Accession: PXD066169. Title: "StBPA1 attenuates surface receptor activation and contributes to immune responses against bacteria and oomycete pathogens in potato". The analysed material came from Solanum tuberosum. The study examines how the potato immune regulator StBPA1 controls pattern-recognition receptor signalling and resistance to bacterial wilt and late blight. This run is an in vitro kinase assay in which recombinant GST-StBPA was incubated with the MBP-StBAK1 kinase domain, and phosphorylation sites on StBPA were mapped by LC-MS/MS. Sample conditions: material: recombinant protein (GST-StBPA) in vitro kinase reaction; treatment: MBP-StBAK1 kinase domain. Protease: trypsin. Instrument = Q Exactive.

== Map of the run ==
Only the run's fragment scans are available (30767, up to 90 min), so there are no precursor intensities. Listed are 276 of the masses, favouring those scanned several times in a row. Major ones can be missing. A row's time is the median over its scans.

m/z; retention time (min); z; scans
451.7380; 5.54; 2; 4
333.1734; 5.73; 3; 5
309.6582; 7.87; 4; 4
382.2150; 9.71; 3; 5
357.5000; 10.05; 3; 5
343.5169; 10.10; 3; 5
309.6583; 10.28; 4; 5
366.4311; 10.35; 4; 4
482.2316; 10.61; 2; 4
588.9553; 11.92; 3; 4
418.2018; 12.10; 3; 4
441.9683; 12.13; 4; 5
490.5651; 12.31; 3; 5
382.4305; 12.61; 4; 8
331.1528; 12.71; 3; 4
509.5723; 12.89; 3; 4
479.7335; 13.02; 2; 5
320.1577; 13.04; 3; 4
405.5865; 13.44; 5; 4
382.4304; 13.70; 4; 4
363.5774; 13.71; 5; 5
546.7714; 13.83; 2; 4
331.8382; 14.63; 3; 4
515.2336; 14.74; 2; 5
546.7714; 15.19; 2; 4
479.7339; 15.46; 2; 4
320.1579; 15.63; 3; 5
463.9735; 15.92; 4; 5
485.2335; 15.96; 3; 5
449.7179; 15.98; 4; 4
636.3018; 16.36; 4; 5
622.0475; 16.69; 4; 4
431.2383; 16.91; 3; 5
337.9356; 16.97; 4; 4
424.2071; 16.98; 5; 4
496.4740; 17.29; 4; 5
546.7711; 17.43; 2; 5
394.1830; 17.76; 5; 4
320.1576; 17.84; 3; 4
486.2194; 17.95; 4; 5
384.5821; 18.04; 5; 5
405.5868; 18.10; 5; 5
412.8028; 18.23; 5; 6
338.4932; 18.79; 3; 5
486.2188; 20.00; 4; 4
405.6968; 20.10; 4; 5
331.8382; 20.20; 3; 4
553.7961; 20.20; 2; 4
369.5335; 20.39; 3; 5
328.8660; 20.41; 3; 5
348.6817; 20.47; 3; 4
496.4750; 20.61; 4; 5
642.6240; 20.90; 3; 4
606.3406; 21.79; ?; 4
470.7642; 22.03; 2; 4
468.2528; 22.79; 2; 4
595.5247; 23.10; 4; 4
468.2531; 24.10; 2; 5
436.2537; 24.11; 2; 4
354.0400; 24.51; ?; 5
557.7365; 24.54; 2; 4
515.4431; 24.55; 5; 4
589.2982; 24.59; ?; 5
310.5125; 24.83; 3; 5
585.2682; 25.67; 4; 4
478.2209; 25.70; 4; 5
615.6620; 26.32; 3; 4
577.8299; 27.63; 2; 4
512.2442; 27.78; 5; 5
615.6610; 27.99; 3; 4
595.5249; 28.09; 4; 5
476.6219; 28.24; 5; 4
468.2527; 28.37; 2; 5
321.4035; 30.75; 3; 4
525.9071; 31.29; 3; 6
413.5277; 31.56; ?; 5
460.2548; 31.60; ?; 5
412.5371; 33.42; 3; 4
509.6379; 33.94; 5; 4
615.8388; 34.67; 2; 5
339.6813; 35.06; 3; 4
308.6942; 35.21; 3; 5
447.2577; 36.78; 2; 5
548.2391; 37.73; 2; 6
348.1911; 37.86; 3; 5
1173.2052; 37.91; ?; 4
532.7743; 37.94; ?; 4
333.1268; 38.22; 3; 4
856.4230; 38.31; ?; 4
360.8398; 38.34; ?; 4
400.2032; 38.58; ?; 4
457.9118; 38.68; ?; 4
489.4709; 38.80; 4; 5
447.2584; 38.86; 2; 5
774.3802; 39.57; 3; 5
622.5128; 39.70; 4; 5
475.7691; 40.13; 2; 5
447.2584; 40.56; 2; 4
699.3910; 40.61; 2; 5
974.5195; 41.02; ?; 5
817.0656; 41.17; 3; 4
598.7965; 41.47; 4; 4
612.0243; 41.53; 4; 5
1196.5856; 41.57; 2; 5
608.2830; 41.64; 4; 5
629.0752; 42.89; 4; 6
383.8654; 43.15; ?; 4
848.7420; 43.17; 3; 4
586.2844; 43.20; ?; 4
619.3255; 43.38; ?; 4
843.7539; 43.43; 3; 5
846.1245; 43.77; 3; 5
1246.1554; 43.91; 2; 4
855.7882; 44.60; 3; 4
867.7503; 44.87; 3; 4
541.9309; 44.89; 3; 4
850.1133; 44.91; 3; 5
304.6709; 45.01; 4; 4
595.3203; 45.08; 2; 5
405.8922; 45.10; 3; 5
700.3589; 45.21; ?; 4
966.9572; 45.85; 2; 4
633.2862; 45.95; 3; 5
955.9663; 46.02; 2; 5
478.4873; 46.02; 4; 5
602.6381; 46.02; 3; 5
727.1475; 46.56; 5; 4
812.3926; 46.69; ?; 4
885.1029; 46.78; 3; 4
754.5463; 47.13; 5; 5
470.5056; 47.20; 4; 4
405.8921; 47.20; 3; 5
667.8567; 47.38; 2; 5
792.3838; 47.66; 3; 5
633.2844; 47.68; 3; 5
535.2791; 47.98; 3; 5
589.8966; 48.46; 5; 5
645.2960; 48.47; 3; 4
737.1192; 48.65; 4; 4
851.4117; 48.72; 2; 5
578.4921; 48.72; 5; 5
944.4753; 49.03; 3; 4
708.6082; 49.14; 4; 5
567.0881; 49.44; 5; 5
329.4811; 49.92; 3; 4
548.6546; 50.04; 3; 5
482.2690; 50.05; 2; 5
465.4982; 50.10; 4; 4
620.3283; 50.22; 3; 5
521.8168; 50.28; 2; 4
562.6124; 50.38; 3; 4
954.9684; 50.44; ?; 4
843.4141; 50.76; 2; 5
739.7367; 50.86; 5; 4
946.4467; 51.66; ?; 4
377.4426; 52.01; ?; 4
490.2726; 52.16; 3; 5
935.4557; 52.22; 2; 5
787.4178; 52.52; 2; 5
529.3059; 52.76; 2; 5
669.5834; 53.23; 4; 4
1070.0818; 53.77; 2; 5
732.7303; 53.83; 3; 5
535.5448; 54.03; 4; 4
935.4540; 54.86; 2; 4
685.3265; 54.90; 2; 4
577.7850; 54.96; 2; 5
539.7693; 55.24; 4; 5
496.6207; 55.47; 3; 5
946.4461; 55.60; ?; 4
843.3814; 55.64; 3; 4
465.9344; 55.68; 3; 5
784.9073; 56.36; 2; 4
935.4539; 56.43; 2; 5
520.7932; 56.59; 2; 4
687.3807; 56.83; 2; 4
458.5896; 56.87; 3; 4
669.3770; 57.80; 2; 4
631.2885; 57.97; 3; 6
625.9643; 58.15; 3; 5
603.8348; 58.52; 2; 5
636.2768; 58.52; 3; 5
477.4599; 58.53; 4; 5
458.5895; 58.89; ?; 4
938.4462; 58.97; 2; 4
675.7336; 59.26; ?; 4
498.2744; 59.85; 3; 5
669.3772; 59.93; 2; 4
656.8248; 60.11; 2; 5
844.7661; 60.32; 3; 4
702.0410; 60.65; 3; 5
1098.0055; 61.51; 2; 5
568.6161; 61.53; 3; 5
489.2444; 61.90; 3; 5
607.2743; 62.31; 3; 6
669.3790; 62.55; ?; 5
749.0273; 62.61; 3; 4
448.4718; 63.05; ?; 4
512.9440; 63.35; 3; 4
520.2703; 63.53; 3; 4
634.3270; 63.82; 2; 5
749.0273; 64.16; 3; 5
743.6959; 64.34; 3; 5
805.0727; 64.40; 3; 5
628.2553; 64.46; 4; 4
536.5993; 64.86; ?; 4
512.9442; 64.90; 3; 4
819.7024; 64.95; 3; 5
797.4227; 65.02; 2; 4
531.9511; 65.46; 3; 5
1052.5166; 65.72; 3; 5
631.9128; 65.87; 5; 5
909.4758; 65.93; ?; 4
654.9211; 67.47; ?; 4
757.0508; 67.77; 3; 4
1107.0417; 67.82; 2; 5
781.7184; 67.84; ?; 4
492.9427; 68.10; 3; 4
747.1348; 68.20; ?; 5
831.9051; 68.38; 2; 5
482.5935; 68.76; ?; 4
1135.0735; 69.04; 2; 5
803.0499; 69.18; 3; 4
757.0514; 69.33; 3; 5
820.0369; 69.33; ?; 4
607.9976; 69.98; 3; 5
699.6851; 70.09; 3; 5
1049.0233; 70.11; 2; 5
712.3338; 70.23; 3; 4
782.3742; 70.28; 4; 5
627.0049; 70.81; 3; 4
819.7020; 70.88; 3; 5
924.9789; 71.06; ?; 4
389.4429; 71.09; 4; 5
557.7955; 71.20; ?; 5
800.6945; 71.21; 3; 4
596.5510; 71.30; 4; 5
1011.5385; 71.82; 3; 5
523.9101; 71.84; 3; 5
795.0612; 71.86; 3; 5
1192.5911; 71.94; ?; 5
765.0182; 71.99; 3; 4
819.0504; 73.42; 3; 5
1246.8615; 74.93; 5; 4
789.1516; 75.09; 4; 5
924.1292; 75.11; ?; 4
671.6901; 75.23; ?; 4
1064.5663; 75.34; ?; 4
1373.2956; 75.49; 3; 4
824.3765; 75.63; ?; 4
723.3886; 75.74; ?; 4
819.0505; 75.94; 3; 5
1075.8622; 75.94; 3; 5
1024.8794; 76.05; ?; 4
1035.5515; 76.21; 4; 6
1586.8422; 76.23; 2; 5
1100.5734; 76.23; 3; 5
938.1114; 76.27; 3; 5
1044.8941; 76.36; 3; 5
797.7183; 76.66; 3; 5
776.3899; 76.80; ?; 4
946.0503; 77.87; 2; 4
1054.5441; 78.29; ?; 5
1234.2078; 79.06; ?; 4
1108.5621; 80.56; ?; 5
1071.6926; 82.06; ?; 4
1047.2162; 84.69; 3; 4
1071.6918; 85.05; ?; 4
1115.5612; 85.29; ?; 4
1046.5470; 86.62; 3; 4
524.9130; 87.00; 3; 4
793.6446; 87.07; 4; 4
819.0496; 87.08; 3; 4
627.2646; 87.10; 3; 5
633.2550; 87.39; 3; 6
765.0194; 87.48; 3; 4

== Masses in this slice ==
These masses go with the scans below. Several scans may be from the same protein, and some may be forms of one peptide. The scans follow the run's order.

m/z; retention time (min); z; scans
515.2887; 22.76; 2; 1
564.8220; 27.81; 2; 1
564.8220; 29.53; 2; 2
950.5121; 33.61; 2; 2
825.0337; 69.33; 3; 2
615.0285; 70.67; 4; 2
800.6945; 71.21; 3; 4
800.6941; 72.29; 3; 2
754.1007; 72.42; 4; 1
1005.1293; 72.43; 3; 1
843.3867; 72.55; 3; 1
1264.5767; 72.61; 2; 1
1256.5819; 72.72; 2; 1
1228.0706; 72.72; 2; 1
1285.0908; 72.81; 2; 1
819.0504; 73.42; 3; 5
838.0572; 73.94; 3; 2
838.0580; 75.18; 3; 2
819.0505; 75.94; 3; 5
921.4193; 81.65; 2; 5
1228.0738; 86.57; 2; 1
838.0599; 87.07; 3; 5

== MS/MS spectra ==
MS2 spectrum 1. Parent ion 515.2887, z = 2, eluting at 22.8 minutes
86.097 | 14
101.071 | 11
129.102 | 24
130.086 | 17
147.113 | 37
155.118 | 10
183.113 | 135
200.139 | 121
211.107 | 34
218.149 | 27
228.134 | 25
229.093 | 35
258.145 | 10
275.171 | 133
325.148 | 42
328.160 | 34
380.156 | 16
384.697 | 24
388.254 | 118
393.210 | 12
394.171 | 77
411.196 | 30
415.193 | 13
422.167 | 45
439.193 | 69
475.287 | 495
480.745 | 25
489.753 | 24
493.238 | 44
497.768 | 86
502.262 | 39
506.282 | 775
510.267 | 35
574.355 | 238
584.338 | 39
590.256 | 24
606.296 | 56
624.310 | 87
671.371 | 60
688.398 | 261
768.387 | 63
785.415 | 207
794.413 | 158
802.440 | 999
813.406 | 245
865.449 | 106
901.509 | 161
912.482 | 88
Ion assignments: 802.440 is y8; 506.282 is prec-H2O++; 475.287 is y5; 688.398 is y7; 574.355 is y6; 785.415 is y8-NH3; 901.509 is y9; 794.413 is b8-H2O; 275.171 is y3; 200.139 is a2; 388.254 is y4; 865.449 is b9-H2O; 624.310 is b6-H2O; 439.193 is b4-NH3; 671.371 is y7-NH3; 325.148 is b3-NH3; 147.113 is y1; 229.093 is internal NN; 211.107 is b2-NH3; 328.160 is internal VNN; 218.149 is y2; 228.134 is b2; 129.102 is y1-H2O; 130.086 is y1-NH3; 86.097 is immonium L/I; 415.193 is internal NNVS; 393.210 is y8-NH3++; 101.071 is a1; 258.145 is y3-NH3
Sequences that fit:
1. QVNNVSLGAK (99%)

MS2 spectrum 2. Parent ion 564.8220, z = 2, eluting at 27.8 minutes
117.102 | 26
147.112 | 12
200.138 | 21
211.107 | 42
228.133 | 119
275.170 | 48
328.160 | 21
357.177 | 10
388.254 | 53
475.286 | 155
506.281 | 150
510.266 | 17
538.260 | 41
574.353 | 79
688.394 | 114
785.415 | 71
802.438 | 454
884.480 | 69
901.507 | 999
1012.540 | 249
Against scan 1, the neutral mass is about 99.07 Da heavier. Recurring here: that scan's y1, y3, y4, y5, y6, y7, y8 and y9.
Ion assignments: 901.507 is y9; 802.438 is y8; 1012.540 is y10-NH3; 475.286 is y5; 506.281 is y10-H2O++; 228.133 is b2; 688.394 is y7; 574.353 is y6; 785.415 is y8-NH3; 884.480 is y9-NH3; 388.254 is y4; 275.170 is y3; 211.107 is b2-NH3; 538.260 is b5-NH3; 328.160 is internal VNN; 200.138 is a2; 147.112 is y1
Sequences that fit:
1. VQVNNVSLGAK (99%)

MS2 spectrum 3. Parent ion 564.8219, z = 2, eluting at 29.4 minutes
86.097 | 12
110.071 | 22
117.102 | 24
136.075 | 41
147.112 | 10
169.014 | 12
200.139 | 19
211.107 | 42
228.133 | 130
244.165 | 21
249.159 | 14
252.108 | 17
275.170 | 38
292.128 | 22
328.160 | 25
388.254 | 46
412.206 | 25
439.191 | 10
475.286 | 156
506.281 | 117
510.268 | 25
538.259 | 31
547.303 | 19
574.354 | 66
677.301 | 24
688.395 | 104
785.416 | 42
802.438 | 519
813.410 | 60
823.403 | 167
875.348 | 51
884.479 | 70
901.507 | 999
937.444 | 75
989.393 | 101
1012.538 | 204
The same precursor as scan 2, but 2 min later. The peaks in common include that scan's y1, y3, y4, y5, y6, y7, y8 and y9.
Ion assignments: 901.507 is y9; 802.438 is y8; 1012.538 is y10-NH3; 475.286 is y5; 228.133 is b2; 506.281 is y10-H2O++; 688.395 is y7; 884.479 is y9-NH3; 574.354 is y6; 388.254 is y4; 785.416 is y8-NH3; 211.107 is b2-NH3; 275.170 is y3; 538.259 is b5-NH3; 328.160 is internal VNN; 200.139 is a2; 86.097 is immonium L/I; 147.112 is y1
Sequences that fit:
1. VQVNNVSLGAK (99%)

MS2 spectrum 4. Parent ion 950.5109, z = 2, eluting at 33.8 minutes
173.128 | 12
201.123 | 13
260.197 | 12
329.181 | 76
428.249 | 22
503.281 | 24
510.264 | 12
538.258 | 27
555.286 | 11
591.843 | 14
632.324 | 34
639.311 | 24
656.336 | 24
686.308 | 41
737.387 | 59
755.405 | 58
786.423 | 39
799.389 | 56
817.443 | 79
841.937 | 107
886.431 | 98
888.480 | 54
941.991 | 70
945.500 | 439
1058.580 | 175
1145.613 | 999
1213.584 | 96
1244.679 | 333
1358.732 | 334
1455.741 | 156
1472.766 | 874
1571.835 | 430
Ion assignments: 1145.613 is y10; 1472.766 is y13; 945.500 is y8; 1571.835 is y14; 1358.732 is y12; 1244.679 is y11; 1058.580 is y9; 1455.741 is y13-NH3; 841.937 is y15-NH3++; 817.443 is y6; 329.181 is b3; 941.991 is prec-NH3++; 737.387 is b7-H2O; 755.405 is b7; 888.480 is y7; 786.423 is y14++; 632.324 is y5; 656.336 is b6; 503.281 is y4; 639.311 is b6-NH3; 428.249 is b4; 201.123 is b2; 173.128 is a2; 260.197 is y2
Sequences that fit:
1. TVQVNNVSLGAK[+57.0215]EQDIK (90%)

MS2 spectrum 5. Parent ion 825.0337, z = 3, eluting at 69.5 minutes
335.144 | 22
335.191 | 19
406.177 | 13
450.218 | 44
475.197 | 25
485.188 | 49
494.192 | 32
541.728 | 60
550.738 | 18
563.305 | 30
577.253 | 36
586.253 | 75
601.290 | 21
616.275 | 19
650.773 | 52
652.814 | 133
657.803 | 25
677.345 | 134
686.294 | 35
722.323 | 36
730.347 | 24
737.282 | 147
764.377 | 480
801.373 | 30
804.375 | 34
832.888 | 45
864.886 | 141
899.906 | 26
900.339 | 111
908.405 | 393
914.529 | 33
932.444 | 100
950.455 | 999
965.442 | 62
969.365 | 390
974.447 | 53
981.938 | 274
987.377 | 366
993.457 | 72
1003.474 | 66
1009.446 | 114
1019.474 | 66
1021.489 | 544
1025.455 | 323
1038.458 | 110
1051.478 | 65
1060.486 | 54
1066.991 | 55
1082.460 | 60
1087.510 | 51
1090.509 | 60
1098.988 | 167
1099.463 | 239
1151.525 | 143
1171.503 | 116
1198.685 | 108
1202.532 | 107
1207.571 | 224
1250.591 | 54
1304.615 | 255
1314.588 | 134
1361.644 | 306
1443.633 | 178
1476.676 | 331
Ion assignments: 908.405 is y15++; 1025.455 is y17++; 981.938 is y16++; 1443.633 is y11; 1098.988 is y18++; 1151.525 is y9; 864.886 is y14++; 1314.588 is y10; 1038.458 is y8; 993.457 is y17-CH4SO++; 1066.991 is y18-CH4SO++; 1250.591 is y10-CH4SO; 974.447 is y8-CH4SO; 832.888 is y14-CH4SO++; 577.253 is y5; 722.323 is y11++; 657.803 is y10++; 406.177 is b3-H2O
Sequences that fit:
1. EFFSFSGDIEYLEM[+15.9949]K[+57.0215]GESER (50%)
2. EFFSFSGDIEYLEM[+15.9949]KGE[+57.0215]SER (5%)
3. EFFSFSGDIEYLE[+57.0215]M[+15.9949]KGESER (5%)
4. EFFSFSGDIEYLEM[+15.9949]KGESE[+57.0215]R (5%)
Positional isomers that this scan does not fully resolve.

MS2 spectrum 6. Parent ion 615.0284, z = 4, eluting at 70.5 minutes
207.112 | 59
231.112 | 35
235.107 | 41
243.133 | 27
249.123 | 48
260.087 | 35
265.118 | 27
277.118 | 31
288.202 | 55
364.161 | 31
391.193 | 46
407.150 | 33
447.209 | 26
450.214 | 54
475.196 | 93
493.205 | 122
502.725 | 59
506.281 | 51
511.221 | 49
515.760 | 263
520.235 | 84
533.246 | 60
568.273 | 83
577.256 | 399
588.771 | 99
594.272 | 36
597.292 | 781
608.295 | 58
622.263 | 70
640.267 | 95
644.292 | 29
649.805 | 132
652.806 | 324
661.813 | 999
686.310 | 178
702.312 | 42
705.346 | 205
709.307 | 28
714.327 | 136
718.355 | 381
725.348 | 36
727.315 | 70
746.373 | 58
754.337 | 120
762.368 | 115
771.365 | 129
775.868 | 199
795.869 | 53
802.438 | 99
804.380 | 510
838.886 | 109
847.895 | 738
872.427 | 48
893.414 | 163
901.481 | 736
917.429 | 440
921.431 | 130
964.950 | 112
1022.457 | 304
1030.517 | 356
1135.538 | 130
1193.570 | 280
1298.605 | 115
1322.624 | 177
Ion assignments: 577.256 is y5; 1022.457 is y8; 893.414 is y7; 714.327 is y11++; 649.805 is y10++; 1135.538 is y9; 493.205 is b4-H2O; 762.368 is y6; 1298.605 is y10; 520.235 is y4; 568.273 is y9++; 502.725 is y8-H2O++; 511.221 is b4; 249.123 is a2; 391.193 is y3; 260.087 is internal SGD; 277.118 is b2; 447.209 is y7++
Sequences that fit:
1. EFFSFSGDIEYLEMK[+57.0215]GESER (70%)
2. EFFSFSGDIEYLEM[+57.0215]KGESER (5%)
Positional isomers that this scan does not fully resolve.

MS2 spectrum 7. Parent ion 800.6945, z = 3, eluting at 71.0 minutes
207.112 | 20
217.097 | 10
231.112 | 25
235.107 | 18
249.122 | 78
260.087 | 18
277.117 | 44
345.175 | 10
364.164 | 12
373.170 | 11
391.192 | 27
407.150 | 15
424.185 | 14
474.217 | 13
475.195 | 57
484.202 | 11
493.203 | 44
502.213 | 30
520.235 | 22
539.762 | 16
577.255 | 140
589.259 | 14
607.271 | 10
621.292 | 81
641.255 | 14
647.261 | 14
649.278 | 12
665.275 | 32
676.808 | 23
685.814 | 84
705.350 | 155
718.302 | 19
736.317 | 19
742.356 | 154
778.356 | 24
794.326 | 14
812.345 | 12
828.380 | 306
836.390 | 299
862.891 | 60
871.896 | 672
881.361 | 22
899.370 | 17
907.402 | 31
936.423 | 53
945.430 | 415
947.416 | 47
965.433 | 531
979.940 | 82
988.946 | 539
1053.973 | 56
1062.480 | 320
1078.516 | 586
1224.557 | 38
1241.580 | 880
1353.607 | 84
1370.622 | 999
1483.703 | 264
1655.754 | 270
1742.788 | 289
Ion assignments: 1370.622 is y11; 1241.580 is y10; 871.896 is y15++; 1078.516 is y9; 988.946 is y17++; 965.433 is y8; 945.430 is y16++; 1062.480 is y18++; 828.380 is y14++; 836.390 is y7; 1742.788 is y15; 1655.754 is y14; 1483.703 is y12; 705.350 is y6; 742.356 is y12++; 577.255 is y5; 685.814 is y11++; 979.940 is y17-H2O++; 621.292 is y10++; 249.122 is a2; 862.891 is y15-H2O++; 1053.973 is y18-NH3++; 936.423 is y16-H2O++; 947.416 is y8-H2O; 277.117 is b2; 493.203 is b4-H2O; 1224.557 is y10-NH3; 391.192 is y3; 676.808 is y11-H2O++; 520.235 is y4; 207.112 is internal FS-CO; 235.107 is internal FS; 260.087 is internal SGD; 539.762 is y9++; 424.185 is b3; 474.217 is y8-H2O++; 373.170 is internal SGDI; 217.097 is internal FS-H2O
Sequences that fit:
1. EFFSFSGDIEYLEMKGESER (99%)

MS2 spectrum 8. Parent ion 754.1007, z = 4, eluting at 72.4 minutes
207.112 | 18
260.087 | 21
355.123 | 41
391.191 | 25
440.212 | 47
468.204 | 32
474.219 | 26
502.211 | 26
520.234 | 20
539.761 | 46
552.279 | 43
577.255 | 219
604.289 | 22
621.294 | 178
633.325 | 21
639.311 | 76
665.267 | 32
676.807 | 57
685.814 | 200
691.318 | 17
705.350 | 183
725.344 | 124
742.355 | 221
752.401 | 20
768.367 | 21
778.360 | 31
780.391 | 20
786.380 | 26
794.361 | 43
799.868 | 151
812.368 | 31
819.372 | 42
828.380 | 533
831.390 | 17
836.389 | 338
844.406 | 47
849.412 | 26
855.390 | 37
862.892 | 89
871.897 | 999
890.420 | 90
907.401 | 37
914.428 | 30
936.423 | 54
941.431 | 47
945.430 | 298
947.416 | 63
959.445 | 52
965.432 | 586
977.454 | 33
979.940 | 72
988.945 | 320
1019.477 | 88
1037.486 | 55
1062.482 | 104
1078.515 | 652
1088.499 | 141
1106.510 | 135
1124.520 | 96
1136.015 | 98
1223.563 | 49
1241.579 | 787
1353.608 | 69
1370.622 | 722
Against scan 7, the neutral mass is about 613.31 Da heavier. Recurring here: that scan's y11, y11++, y12++, y14++, y15++, y16++, y17++ and y18++. Moved by the same mass: that scan's b2 to 890.420 (b7 here), b3 to 1037.486 (b8 here).
Ion assignments: 871.897 is y15++; 1241.579 is y10; 1370.622 is y11; 1078.515 is y9; 965.432 is y8; 828.380 is y14++; 836.389 is y7; 988.945 is y17++; 945.430 is y16++; 742.355 is y12++; 577.255 is y5; 685.814 is y11++; 705.350 is y6; 621.294 is y10++; 799.868 is y13++; 1106.510 is b9-H2O; 725.344 is b6-H2O; 1062.482 is y18++; 1136.015 is y19++; 1124.520 is b9; 890.420 is b7; 862.892 is y15-H2O++; 1019.477 is b8-H2O; 979.940 is y17-H2O++; 947.416 is y8-H2O; 676.807 is y11-H2O++; 1037.486 is b8; 936.423 is y16-H2O++; 1223.563 is y10-H2O; 539.761 is y9++; 552.279 is internal KEFF; 355.123 is b3-H2O; 468.204 is b4-H2O; 474.219 is y8-H2O++; 391.191 is y3; 260.087 is internal SGD; 520.234 is y4
Sequences that fit:
1. EQDIKEFFSFSGDIEYLEMKGESER (99%)

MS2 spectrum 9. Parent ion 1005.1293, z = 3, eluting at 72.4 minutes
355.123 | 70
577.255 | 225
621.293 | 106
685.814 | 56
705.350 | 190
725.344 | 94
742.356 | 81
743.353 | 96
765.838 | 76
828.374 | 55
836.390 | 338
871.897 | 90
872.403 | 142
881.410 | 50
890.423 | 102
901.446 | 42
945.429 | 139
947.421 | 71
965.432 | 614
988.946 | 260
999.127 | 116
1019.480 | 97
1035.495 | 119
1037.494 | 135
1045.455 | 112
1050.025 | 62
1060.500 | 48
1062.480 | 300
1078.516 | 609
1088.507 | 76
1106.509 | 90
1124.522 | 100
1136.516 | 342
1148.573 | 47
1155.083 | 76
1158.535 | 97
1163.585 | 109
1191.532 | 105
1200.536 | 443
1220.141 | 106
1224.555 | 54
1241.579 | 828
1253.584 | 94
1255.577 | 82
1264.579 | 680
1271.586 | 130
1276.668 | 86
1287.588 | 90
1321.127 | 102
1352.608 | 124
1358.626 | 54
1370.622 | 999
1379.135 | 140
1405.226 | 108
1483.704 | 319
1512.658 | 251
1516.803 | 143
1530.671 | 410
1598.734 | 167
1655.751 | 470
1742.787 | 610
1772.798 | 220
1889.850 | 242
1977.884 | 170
The same neutral mass as scan 8, in a different charge state and at about the same time. Recurring here: scan 8's y11, y11++, y12++, y14++, y15++, y16++, y17++ and y18++.
Ion assignments: 1370.622 is y11; 1241.579 is y10; 1264.579 is y21++; 965.432 is y8; 1742.787 is y15; 1078.516 is y9; 1655.751 is y14; 1200.536 is y20++; 1530.671 is b13; 836.390 is y7; 1483.704 is y12; 1062.480 is y18++; 988.946 is y17++; 1512.658 is b13-H2O; 1889.850 is y16; 577.255 is y5; 1772.798 is b15; 705.350 is y6; 1598.734 is y13; 872.403 is y15++ 13C; 945.429 is y16++; 1037.494 is b8; 1271.586 is b10; 1352.608 is y11-H2O; 999.127 is prec-H2O+++; 621.293 is y10++; 1191.532 is y20-H2O++; 890.423 is b7; 1321.127 is y22++; 1124.522 is b9; 1019.480 is b8-H2O; 743.353 is b6; 1253.584 is b10-H2O; 725.344 is b6-H2O; 1106.509 is b9-H2O; 871.897 is y15++; 1255.577 is y21-H2O++; 742.356 is y12++; 765.838 is b13++; 947.421 is y8-H2O; 355.123 is b3-H2O; 685.814 is y11++; 828.374 is y14++; 1358.626 is b11; 1224.555 is y10-NH3; 1060.500 is y9-H2O
Sequences that fit:
1. EQDIKEFFSFSGDIEYLEMKGESER (99%)

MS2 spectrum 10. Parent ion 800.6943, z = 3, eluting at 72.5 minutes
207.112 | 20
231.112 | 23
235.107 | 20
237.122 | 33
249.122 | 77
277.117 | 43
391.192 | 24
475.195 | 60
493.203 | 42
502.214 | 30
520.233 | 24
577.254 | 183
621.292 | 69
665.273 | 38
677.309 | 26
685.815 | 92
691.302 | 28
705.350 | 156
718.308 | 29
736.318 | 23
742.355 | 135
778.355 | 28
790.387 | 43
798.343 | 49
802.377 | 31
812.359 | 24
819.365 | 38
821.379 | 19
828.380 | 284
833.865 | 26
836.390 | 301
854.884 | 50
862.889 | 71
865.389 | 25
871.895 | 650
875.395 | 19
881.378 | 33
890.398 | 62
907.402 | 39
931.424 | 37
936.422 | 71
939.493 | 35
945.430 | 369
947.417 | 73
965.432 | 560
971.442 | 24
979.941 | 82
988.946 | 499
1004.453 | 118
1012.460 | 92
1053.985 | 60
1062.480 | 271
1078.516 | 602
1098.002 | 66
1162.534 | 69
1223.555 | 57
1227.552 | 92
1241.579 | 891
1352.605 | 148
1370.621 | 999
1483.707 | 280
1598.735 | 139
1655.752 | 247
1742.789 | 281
The same precursor as scan 7. Recurring here: scan 7's y12++, y14, y14++, y15, y15++, y16++, y17++ and y18++.
Ion assignments: 1370.621 is y11; 1241.579 is y10; 871.895 is y15++; 1078.516 is y9; 965.432 is y8; 988.946 is y17++; 945.430 is y16++; 836.390 is y7; 828.380 is y14++; 1742.789 is y15; 1483.707 is y12; 1062.480 is y18++; 1655.752 is y14; 577.254 is y5; 705.350 is y6; 1352.605 is y11-H2O; 1598.735 is y13; 742.355 is y12++; 685.815 is y11++; 979.941 is y17-H2O++; 249.122 is a2; 947.417 is y8-H2O; 936.422 is y16-H2O++; 862.889 is y15-H2O++; 621.292 is y10++; 277.117 is b2; 493.203 is b4-H2O; 819.365 is y7-NH3; 391.192 is y3; 520.233 is y4; 207.112 is internal FS-CO; 235.107 is internal FS
Sequences that fit:
1. EFFSFSGDIEYLEMKGESER (99%)

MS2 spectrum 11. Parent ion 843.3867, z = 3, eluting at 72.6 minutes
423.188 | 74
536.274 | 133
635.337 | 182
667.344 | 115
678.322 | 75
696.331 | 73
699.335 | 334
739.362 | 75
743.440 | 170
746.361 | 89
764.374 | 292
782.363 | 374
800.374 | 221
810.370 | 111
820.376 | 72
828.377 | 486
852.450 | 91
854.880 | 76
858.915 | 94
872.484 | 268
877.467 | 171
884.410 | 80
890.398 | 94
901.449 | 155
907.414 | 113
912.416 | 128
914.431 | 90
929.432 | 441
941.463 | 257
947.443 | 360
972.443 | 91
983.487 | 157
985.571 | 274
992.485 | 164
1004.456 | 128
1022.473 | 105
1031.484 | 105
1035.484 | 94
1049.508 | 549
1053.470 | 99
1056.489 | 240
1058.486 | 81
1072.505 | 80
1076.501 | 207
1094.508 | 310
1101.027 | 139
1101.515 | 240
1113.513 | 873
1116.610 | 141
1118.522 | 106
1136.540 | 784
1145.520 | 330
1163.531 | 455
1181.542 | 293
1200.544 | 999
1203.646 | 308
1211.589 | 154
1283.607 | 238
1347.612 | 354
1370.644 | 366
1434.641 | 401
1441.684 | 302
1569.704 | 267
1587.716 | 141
Ion assignments: 1200.544 is y10; 1113.513 is y9; 1136.540 is y10-CH4SO; 1049.508 is y9-CH4SO; 828.377 is y6; 1163.531 is b9-H2O; 1434.641 is y12; 782.363 is b6-H2O; 1370.644 is y12-CH4SO; 947.443 is b7; 1347.612 is y11; 699.335 is y5; 1094.508 is b8; 1181.542 is b9; 941.463 is y7; 1056.489 is y8; 1283.607 is y11-CH4SO; 800.374 is b6; 1076.501 is b8-H2O; 635.337 is y5-CH4SO; 877.467 is y7-CH4SO; 992.485 is y8-CH4SO; 536.274 is y4; 810.370 is y6-H2O; 1053.470 is b17++; 423.188 is y3
Sequences that fit:
1. EQDIK[+57.0215]EFFSFSGDIEYLEM[+15.9949]K (45%)
2. EQD[+57.0215]IKEFFSFSGDIEYLEM[+15.9949]K (10%)
3. EQDIKE[+57.0215]FFSFSGDIEYLEM[+15.9949]K (5%)
4. E[+57.0215]QDIKEFFSFSGDIEYLEM[+15.9949]K (5%)
Positional isomers that this scan does not fully resolve.

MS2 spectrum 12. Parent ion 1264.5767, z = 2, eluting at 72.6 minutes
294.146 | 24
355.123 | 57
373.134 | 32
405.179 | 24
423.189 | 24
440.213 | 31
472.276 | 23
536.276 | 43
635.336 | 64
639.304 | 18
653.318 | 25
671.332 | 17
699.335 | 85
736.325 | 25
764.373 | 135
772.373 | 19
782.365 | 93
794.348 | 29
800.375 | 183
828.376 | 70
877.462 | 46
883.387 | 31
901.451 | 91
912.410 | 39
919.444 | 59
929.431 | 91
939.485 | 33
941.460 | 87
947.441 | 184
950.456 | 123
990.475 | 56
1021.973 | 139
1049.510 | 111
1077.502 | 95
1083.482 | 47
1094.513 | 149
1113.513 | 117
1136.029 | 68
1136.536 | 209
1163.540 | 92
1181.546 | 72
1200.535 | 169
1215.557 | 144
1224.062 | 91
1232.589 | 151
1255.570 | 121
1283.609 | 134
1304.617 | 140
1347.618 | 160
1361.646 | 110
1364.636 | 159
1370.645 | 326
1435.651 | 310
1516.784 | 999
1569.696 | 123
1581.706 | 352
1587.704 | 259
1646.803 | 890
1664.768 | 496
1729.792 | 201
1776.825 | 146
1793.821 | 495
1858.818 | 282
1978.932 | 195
Ion assignments: 1664.768 is y14-CH4SO; 1793.821 is y15-CH4SO; 1581.706 is y13; 1370.645 is y12-CH4SO; 1587.704 is b13; 1136.536 is y10-CH4SO; 1978.932 is y16-CH4SO; 947.441 is b7; 800.375 is b6; 1200.535 is y10; 1347.618 is y11; 1094.513 is b8; 1021.973 is y16++; 1283.609 is y11-CH4SO; 1569.696 is b13-H2O; 1255.570 is prec-H2O++; 1113.513 is y9; 1049.510 is y9-CH4SO; 782.365 is b6-H2O; 1163.540 is b9-H2O; 941.460 is y7; 699.335 is y5; 1181.546 is b9; 828.376 is y6; 1136.029 is y18++; 635.336 is y5-CH4SO; 919.444 is a7; 355.123 is b3-H2O; 877.462 is y7-CH4SO; 536.276 is y4; 373.134 is b3; 794.348 is b13++; 653.318 is b5-H2O; 405.179 is y3-H2O; 294.146 is y2; 423.189 is y3; 472.276 is y4-CH4SO; 671.332 is b5
Sequences that fit:
1. EQDIK[+57.0215]EFFSFSGDIEYLEM[+15.9949]K (75%)

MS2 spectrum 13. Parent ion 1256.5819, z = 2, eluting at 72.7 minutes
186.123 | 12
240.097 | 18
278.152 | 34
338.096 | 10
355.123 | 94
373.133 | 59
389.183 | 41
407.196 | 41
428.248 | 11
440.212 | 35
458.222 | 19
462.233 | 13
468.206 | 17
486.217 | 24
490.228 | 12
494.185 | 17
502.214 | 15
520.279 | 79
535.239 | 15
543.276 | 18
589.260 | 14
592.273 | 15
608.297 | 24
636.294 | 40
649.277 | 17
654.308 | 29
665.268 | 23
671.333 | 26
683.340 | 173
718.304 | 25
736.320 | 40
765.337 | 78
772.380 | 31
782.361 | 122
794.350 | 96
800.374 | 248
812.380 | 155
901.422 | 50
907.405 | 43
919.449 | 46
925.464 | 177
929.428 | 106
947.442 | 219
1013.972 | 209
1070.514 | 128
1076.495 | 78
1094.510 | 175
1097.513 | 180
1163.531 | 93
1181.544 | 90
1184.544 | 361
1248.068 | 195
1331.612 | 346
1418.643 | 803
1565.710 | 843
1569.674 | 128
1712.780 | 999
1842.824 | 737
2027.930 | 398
Relative to scan 9, the neutral mass is about 501.22 Da lighter. Shifted by that mass, divided by the ion's charge: that scan's y13 to 1097.513 (y9 here), y21++ to 1013.972 (y16++ here), y22++ to 1070.514 (y17++ here).
Ion assignments: 1712.780 is y14; 1565.710 is y13; 1418.643 is y12; 1184.544 is y10; 1331.612 is y11; 800.374 is b6; 947.442 is b7; 1013.972 is y16++; 1248.068 is prec-NH3++; 1097.513 is y9; 925.464 is y7; 1094.510 is b8; 683.340 is y5; 812.380 is y6; 1569.674 is b13-H2O; 1070.514 is y17++; 782.361 is b6-H2O; 929.428 is b7-H2O; 794.350 is b13++; 355.123 is b3-H2O; 1163.531 is b9-H2O; 1181.544 is b9; 520.279 is y4; 1076.495 is b8-H2O; 373.133 is b3; 919.449 is a7; 389.183 is y3-H2O; 407.196 is y3; 278.152 is y2; 772.380 is a6; 654.308 is b5-NH3; 671.333 is b5; 486.217 is b4; 458.222 is a4; 240.097 is b2-H2O; 543.276 is internal DIK[+57.0215]E; 468.206 is b4-H2O; 535.239 is internal EYLE; 462.233 is internal K[+57.0215]EF; 428.248 is internal IK[+57.0215]E
Sequences that fit:
1. EQDIK[+57.0215]EFFSFSGDIEYLEMK (75%)

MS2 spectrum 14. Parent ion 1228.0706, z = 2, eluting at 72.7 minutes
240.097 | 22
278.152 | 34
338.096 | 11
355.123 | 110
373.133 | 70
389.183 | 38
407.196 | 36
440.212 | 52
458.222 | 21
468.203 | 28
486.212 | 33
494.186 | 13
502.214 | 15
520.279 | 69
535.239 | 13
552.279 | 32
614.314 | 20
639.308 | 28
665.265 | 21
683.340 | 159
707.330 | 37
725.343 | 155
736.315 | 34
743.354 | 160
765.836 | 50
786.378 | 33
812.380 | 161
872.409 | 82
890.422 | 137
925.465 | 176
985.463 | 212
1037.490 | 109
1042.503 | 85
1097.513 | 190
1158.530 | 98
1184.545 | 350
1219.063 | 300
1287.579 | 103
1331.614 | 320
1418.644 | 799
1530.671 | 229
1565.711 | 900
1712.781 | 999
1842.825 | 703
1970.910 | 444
Against scan 9, this peptide measures about 558.24 Da lighter. Shared peaks include that scan's b6, b7, b8, b13 and b13++. Shifted by that mass: scan 9's y7 to 278.152 (y2 here), y8 to 407.196 (y3 here), y9 to 520.279 (y4 here), y10 to 683.340 (y5 here), y11 to 812.380 (y6 here).
Ion assignments: 1712.781 is y14; 1565.711 is y13; 1418.644 is y12; 1184.545 is y10; 1331.614 is y11; 1219.063 is prec-H2O++; 1530.671 is b13; 985.463 is y16++; 1097.513 is y9; 925.465 is y7; 812.380 is y6; 743.354 is b6; 683.340 is y5; 725.343 is b6-H2O; 890.422 is b7; 355.123 is b3-H2O; 1037.490 is b8; 872.409 is b7-H2O; 373.133 is b3; 520.279 is y4; 765.836 is b13++; 389.183 is y3-H2O; 407.196 is y3; 278.152 is y2; 486.212 is b4; 552.279 is internal KEFF; 468.203 is b4-H2O; 240.097 is b2-H2O; 458.222 is a4; 614.314 is b5; 535.239 is internal EYLE
Sequences that fit:
1. EQDIKEFFSFSGDIEYLEMK (99%)

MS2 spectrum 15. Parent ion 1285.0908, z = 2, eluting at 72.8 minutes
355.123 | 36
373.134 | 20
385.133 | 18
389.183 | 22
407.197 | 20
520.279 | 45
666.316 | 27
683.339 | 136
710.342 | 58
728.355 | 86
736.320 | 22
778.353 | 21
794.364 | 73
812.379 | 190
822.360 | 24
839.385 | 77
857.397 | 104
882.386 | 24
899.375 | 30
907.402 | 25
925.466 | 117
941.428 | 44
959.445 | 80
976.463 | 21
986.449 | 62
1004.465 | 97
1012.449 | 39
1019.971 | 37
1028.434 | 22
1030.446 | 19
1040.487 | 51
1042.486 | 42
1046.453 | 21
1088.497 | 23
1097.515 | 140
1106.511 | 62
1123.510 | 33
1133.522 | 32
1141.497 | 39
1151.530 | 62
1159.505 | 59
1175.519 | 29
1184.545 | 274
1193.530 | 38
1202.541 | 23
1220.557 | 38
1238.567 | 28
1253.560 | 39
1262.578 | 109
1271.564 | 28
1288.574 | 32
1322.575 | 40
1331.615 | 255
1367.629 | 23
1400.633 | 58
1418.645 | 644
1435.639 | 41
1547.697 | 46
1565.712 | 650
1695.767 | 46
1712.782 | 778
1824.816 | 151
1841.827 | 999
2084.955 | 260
Relative to scan 14, this peptide measures about 114.04 Da heavier. Recurring here: scan 14's y6, y7, y9, y10, y11, y12, y13 and y14. Shifted by that mass, divided by the ion's charge: scan 14's b5 to 728.355, b6 to 857.397, b7 to 1004.465, b8 to 1151.530, y16++ to 1042.486.
Ion assignments: 1841.827 is y15; 1712.782 is y14; 1565.712 is y13; 1418.645 is y12; 1184.545 is y10; 1331.615 is y11; 812.379 is y6; 1824.816 is y15-NH3; 1097.515 is y9; 683.339 is y5; 925.466 is y7; 857.397 is b6; 1004.465 is b7; 728.355 is b5; 839.385 is b6-H2O; 794.364 is y6-H2O; 986.449 is b7-H2O; 1151.530 is b8; 710.342 is b5-H2O; 1400.633 is y12-H2O; 1040.487 is y8; 1695.767 is y14-NH3; 1547.697 is y13-H2O; 520.279 is y4; 1042.486 is y16++; 1220.557 is y19++; 355.123 is b3-H2O; 1133.522 is b8-H2O; 1238.567 is b9; 666.316 is y11++; 1367.629 is b10-H2O; 389.183 is y3-H2O; 976.463 is a7; 373.134 is b3; 407.197 is y3
Sequences that fit:
1. EQDIK[+114.0317]EFFSFSGDIEYLEMK (90%)

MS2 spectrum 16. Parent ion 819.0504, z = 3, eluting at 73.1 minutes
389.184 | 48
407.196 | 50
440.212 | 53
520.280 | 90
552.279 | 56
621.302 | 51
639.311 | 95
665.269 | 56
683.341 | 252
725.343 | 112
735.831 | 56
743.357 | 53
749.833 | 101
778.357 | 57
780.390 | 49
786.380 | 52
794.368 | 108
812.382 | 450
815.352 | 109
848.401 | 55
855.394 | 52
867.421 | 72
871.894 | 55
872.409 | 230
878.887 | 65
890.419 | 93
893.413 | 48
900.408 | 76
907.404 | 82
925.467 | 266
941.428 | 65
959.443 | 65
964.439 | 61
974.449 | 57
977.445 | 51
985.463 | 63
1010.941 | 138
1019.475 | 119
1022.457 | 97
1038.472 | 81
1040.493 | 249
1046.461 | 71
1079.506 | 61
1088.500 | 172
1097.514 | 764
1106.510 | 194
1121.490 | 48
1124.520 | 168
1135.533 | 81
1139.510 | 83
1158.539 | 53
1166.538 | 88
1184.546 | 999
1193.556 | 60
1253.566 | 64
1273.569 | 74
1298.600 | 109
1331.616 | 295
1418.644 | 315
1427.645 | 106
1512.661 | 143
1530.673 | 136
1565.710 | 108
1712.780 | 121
The same neutral mass as scan 14, at another charge and at about the same time. Shared peaks include that scan's y7, y9, y10, y11, y12, y13, y14 and y16++.
Ion assignments: 1184.546 is y10; 1097.514 is y9; 812.382 is y6; 1418.644 is y12; 1331.616 is y11; 925.467 is y7; 683.341 is y5; 1040.493 is y8; 872.409 is b7-H2O; 1106.510 is b9-H2O; 1124.520 is b9; 1512.661 is b13-H2O; 1530.673 is b13; 1712.780 is y14; 1019.475 is b8-H2O; 725.343 is b6-H2O; 794.368 is y6-H2O; 1565.710 is y13; 890.419 is b7; 520.280 is y4; 1166.538 is y10-H2O; 985.463 is y16++; 1079.506 is y9-H2O; 552.279 is internal KEFF; 743.357 is b6; 407.196 is y3; 389.184 is y3-H2O
Sequences that fit:
1. EQDIKEFFSFSGDIEYLEMK (99%)

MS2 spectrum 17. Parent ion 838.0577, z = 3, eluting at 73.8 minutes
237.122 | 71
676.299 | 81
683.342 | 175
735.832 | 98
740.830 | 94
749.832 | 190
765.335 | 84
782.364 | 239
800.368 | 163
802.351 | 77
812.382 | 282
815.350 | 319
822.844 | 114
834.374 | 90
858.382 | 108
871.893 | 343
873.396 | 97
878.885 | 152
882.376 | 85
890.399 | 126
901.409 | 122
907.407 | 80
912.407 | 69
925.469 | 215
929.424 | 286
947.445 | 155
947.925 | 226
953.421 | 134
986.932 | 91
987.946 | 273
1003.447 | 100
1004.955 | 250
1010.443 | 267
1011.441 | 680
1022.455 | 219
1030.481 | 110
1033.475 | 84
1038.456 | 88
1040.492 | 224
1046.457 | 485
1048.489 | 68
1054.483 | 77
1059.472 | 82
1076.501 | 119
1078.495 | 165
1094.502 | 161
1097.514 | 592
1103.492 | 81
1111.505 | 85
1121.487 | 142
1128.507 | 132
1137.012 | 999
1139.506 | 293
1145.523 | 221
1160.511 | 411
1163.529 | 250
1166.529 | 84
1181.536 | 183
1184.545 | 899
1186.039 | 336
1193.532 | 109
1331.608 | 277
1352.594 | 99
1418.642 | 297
Compared with scan 16, the neutral mass is about 57.02 Da heavier. Recurring here: scan 16's y5, y6, y7, y8, y9, y10, y11 and y12. Moved by the same mass: scan 16's b6 to 800.368, b7 to 947.445, b9 to 1181.536.
Ion assignments: 1184.545 is y10; 1097.514 is y9; 1418.642 is y12; 929.424 is b7-H2O; 812.382 is y6; 1331.608 is y11; 987.946 is b16-H2O++; 1004.955 is y16-H2O++; 1163.529 is b9-H2O; 782.364 is b6-H2O; 1040.492 is y8; 925.469 is y7; 1181.536 is b9; 683.342 is y5; 800.368 is b6; 1094.502 is b8; 947.445 is b7; 1076.501 is b8-H2O; 1166.529 is y10-H2O; 912.407 is y15-H2O++
Sequences that fit:
1. EQDIK[+57.0215]EFFSFSGDIEYLEMK (50%)
2. EQD[+57.0215]IKEFFSFSGDIEYLEMK (10%)
3. EQDIKE[+57.0215]FFSFSGDIEYLEMK (5%)
Positional isomers that this scan does not fully resolve.

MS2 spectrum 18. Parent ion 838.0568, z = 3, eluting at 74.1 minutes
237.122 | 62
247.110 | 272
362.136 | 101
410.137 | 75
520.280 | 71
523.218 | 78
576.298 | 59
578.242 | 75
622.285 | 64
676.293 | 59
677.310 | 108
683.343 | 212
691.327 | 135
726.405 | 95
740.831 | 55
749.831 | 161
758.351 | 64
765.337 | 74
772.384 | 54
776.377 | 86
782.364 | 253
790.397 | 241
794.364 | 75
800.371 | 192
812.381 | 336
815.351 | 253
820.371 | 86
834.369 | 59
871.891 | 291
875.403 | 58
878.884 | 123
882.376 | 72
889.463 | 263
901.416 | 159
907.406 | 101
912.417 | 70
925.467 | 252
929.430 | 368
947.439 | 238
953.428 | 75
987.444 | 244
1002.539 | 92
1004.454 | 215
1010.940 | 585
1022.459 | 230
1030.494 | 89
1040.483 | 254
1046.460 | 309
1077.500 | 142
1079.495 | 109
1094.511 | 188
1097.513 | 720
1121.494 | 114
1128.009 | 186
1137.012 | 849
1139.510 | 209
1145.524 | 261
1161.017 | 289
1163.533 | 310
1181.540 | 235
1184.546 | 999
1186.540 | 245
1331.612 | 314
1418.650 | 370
Against scan 16, this peptide measures about 57.02 Da heavier. The peaks in common include scan 16's y5, y6, y7, y8, y9, y10, y11 and y12. Shifted by that mass: that scan's b6 to 800.371, b7 to 947.439, b9 to 1181.540.
Ion assignments: 1184.546 is y10; 1097.513 is y9; 1418.650 is y12; 929.430 is b7-H2O; 812.381 is y6; 1331.612 is y11; 1163.533 is b9-H2O; 1040.483 is y8; 782.364 is b6-H2O; 925.467 is y7; 947.439 is b7; 1181.540 is b9; 683.343 is y5; 800.371 is b6; 1094.511 is b8; 1077.500 is b8-NH3; 1079.495 is y9-H2O; 520.280 is y4; 912.417 is y15-H2O++; 772.384 is a6
Sequences that fit:
1. EQDIK[+57.0215]EFFSFSGDIEYLEMK (50%)
2. EQD[+57.0215]IKEFFSFSGDIEYLEMK (10%)
3. EQDIKE[+57.0215]FFSFSGDIEYLEMK (5%)
Positional isomers that this scan does not fully resolve.

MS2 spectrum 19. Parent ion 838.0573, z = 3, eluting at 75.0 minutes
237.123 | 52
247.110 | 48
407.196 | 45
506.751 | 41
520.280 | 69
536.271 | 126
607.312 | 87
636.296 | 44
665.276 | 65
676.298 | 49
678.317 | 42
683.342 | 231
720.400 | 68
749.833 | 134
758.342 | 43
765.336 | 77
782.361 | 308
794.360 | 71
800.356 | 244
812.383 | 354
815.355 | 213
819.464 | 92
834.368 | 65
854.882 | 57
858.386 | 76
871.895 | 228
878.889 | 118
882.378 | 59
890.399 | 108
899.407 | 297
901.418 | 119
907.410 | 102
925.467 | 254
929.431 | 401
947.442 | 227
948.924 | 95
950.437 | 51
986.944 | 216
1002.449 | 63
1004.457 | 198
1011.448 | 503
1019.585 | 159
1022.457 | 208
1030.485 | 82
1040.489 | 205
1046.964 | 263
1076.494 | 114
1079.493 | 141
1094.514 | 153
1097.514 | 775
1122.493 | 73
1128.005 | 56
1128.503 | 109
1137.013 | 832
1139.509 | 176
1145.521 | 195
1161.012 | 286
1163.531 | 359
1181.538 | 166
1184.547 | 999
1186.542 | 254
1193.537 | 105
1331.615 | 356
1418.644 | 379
Against scan 16, this peptide measures about 57.02 Da heavier. The peaks in common include that scan's y5, y6, y7, y8, y9, y10, y11 and y12. Moved by the same mass: scan 16's b7 to 947.442, b9 to 1181.538.
Ion assignments: 1184.547 is y10; 1097.514 is y9; 929.431 is b7-H2O; 1418.644 is y12; 1163.531 is b9-H2O; 1331.615 is y11; 812.383 is y6; 782.361 is b6-H2O; 925.467 is y7; 683.342 is y5; 947.442 is b7; 1040.489 is y8; 1181.538 is b9; 1094.514 is b8; 1079.493 is y9-H2O; 1076.494 is b8-H2O; 520.280 is y4; 407.196 is y3
Sequences that fit:
1. EQDIK[+57.0215]EFFSFSGDIEYLEMK (50%)
2. EQD[+57.0215]IKEFFSFSGDIEYLEMK (10%)
3. EQDIKE[+57.0215]FFSFSGDIEYLEMK (5%)
Positional isomers that this scan does not fully resolve.

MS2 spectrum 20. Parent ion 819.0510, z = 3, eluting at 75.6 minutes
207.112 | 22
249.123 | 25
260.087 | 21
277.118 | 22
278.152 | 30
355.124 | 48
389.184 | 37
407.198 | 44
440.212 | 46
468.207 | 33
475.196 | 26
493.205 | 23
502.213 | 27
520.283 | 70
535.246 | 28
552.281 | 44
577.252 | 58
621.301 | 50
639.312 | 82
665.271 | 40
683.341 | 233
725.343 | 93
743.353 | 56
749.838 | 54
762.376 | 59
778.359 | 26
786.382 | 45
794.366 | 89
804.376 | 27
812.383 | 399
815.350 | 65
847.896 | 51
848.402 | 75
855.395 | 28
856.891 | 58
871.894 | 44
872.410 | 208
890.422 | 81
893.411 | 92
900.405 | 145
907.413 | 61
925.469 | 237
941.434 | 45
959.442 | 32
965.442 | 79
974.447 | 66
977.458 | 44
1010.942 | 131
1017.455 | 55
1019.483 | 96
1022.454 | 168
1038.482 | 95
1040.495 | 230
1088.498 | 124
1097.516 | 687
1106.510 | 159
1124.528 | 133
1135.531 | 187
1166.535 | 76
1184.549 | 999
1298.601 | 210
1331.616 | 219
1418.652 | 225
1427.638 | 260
Same precursor as scan 16, but 3 min later. Shared peaks include scan 16's y5, y6, y7, y8, y9, y10, y11 and y12.
Ion assignments: 1184.549 is y10; 1097.516 is y9; 812.383 is y6; 925.469 is y7; 683.341 is y5; 1040.495 is y8; 1418.652 is y12; 1331.616 is y11; 872.410 is b7-H2O; 1106.510 is b9-H2O; 1124.528 is b9; 1019.483 is b8-H2O; 725.343 is b6-H2O; 794.366 is y6-H2O; 890.422 is b7; 1166.535 is y10-H2O; 848.402 is y14-H2O++ 13C; 520.283 is y4; 856.891 is y14++; 743.353 is b6; 847.896 is y14-H2O++; 355.124 is b3-H2O; 552.281 is internal KEFF; 407.198 is y3; 389.184 is y3-H2O; 468.207 is b4-H2O; 278.152 is y2; 249.123 is internal EF-CO; 277.118 is internal EF; 260.087 is internal SGD
Sequences that fit:
1. EQDIKEFFSFSGDIEYLEMK (99%)

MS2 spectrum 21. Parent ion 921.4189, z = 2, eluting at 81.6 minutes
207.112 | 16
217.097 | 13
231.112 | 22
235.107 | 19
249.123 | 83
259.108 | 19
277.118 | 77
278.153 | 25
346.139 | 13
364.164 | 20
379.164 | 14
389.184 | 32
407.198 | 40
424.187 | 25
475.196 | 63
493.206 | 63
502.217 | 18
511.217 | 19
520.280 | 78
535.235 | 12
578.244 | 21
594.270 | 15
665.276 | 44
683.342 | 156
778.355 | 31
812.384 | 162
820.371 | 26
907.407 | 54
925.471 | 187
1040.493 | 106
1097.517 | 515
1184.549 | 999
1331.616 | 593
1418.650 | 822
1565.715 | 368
Compared with scan 10, the neutral mass is about 558.24 Da lighter. The peaks in common include scan 10's b2. Shifted by that mass: scan 10's y7 to 278.153 (y2 here), y8 to 407.198 (y3 here), y9 to 520.280 (y4 here), y10 to 683.342 (y5 here), y11 to 812.384 (y6 here).
Ion assignments: 1184.549 is y10; 1418.650 is y12; 1331.616 is y11; 1097.517 is y9; 1565.715 is y13; 925.471 is y7; 812.384 is y6; 683.342 is y5; 1040.493 is y8; 249.123 is a2; 520.280 is y4; 277.118 is b2; 493.206 is b4-H2O; 407.198 is y3; 389.184 is y3-H2O; 278.153 is y2; 424.187 is b3; 259.108 is b2-H2O; 511.217 is b4; 235.107 is internal FS; 207.112 is internal FS-CO; 217.097 is internal FS-H2O; 535.235 is internal EYLE
Sequences that fit:
1. EFFSFSGDIEYLEMK (99%)

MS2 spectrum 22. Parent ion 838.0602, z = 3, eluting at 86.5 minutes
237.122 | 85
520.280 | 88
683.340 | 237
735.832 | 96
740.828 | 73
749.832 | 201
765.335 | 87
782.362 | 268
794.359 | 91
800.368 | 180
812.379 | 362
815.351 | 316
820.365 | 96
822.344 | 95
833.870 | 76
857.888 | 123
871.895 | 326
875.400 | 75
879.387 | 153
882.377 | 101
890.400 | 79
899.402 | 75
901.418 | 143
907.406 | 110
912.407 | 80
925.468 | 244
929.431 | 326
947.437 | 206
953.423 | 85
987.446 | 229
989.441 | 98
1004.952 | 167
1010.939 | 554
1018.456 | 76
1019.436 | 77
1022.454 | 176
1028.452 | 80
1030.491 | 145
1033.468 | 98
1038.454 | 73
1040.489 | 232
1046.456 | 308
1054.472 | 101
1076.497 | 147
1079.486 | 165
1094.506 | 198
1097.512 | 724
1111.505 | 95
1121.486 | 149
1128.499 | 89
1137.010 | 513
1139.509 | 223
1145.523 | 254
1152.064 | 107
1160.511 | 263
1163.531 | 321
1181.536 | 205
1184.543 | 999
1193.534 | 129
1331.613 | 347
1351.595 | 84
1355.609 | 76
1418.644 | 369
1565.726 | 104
Against scan 20, this peptide measures about 57.03 Da heavier. Recurring here: that scan's y5, y6, y7, y8, y9, y10, y11 and y12. Moved by the same mass: that scan's b6 to 800.368, b7 to 947.437, b9 to 1181.536.
Ion assignments: 1184.543 is y10; 1097.512 is y9; 1418.644 is y12; 812.379 is y6; 1331.613 is y11; 929.431 is b7-H2O; 1163.531 is b9-H2O; 782.362 is b6-H2O; 925.468 is y7; 683.340 is y5; 1040.489 is y8; 947.437 is b7; 1181.536 is b9; 1094.506 is b8; 800.368 is b6; 1004.952 is y16-H2O++; 1079.486 is y9-H2O; 1076.497 is b8-H2O; 1565.726 is y13; 794.359 is b13++; 520.280 is y4; 912.407 is y15-H2O++
Sequences that fit:
1. EQDIK[+57.0215]EFFSFSGDIEYLEMK (50%)
2. EQD[+57.0215]IKEFFSFSGDIEYLEMK (10%)
3. EQDIKE[+57.0215]FFSFSGDIEYLEMK (5%)
Positional isomers that this scan does not fully resolve.

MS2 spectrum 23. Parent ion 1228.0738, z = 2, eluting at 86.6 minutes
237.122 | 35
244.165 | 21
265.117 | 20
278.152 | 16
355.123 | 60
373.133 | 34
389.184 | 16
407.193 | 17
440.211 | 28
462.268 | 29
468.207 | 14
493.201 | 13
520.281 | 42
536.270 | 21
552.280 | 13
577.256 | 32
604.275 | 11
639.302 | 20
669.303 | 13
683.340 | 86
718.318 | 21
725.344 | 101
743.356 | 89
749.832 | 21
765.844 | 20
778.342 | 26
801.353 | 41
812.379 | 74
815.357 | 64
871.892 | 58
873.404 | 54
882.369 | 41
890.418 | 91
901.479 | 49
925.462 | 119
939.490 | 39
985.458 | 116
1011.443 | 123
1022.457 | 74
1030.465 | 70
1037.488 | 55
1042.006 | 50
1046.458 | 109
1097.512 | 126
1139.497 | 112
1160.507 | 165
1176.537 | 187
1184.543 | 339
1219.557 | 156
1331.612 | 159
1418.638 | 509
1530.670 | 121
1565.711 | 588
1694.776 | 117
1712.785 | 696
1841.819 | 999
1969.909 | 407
The same neutral mass as scan 20, in a different charge state, but 11 min later. Shared peaks include scan 20's y4, y5, y6, y7, y9, y10, y11 and y12.
Ion assignments: 1841.819 is y15; 1712.785 is y14; 1565.711 is y13; 1418.638 is y12; 1969.909 is y16; 1184.543 is y10; 1331.612 is y11; 1219.557 is prec-NH3++; 1097.512 is y9; 1530.670 is b13; 925.462 is y7; 1694.776 is y14-H2O; 985.458 is y16++; 725.344 is b6-H2O; 890.418 is b7; 743.356 is b6; 683.340 is y5; 812.379 is y6; 355.123 is b3-H2O; 1037.488 is b8; 873.404 is b7-NH3; 1042.006 is y17++; 520.281 is y4; 373.133 is b3; 765.844 is b13++; 407.193 is y3; 278.152 is y2; 389.184 is y3-H2O; 468.207 is b4-H2O; 552.280 is internal KEFF
Sequences that fit:
1. EQDIKEFFSFSGDIEYLEMK (99%)

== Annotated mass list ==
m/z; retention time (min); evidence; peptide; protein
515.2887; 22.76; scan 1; QVNNVSLGAK; Nucleic acid binding protein (M1CKN2)
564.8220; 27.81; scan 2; VQVNNVSLGAK; Nucleic acid binding protein (M1CKN2)
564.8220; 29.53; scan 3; VQVNNVSLGAK; Nucleic acid binding protein (M1CKN2)
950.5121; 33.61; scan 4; TVQVNNVSLGAK[+57.0215]EQDIK; Nucleic acid binding protein (M1CKN2)
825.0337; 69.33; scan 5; EFFSFSGDIEYLEM[+15.9949]K[+57.0215]GESER (uncertain); Nucleic acid binding protein (M1CKN2), if the peptide is right
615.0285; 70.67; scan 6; EFFSFSGDIEYLEMK[+57.0215]GESER (uncertain); Nucleic acid binding protein (M1CKN2), if the peptide is right
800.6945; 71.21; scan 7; EFFSFSGDIEYLEMKGESER; Nucleic acid binding protein (M1CKN2)
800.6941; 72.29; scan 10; EFFSFSGDIEYLEMKGESER; Nucleic acid binding protein (M1CKN2)
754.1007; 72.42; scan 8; EQDIKEFFSFSGDIEYLEMKGESER; Nucleic acid binding protein (M1CKN2)
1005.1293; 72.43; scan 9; EQDIKEFFSFSGDIEYLEMKGESER; Nucleic acid binding protein (M1CKN2)
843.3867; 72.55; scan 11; EQDIK[+57.0215]EFFSFSGDIEYLEM[+15.9949]K (only a guess); Nucleic acid binding protein (M1CKN2), if the peptide is right
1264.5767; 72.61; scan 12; EQDIK[+57.0215]EFFSFSGDIEYLEM[+15.9949]K (uncertain); Nucleic acid binding protein (M1CKN2), if the peptide is right
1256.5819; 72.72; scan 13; EQDIK[+57.0215]EFFSFSGDIEYLEMK (uncertain); Nucleic acid binding protein (M1CKN2), if the peptide is right
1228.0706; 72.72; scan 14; EQDIKEFFSFSGDIEYLEMK; Nucleic acid binding protein (M1CKN2)
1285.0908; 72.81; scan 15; EQDIK[+114.0317]EFFSFSGDIEYLEMK; Nucleic acid binding protein (M1CKN2)
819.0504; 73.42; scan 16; EQDIKEFFSFSGDIEYLEMK; Nucleic acid binding protein (M1CKN2)
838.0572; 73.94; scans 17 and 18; EQDIK[+57.0215]EFFSFSGDIEYLEMK (uncertain); Nucleic acid binding protein (M1CKN2), if the peptide is right
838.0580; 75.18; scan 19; EQDIK[+57.0215]EFFSFSGDIEYLEMK (uncertain); Nucleic acid binding protein (M1CKN2), if the peptide is right
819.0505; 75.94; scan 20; EQDIKEFFSFSGDIEYLEMK; Nucleic acid binding protein (M1CKN2)
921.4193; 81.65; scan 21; EFFSFSGDIEYLEMK; Nucleic acid binding protein (M1CKN2)
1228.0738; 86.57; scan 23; EQDIKEFFSFSGDIEYLEMK; Nucleic acid binding protein (M1CKN2)
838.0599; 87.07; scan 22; EQDIK[+57.0215]EFFSFSGDIEYLEMK (uncertain); Nucleic acid binding protein (M1CKN2), if the peptide is right

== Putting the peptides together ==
- Scans 1, 2, 3, 4, 7, 8, 9, 10, 14, 15, 16, 20, 21 and 23: 7 peptides of Nucleic acid binding protein (LOC102601596, M1CKN2). These scans cover residues 5-41 of its 340 residues. Scans 5, 6, 11, 12, 13, 17, 18, 19 and 22 may belong here too.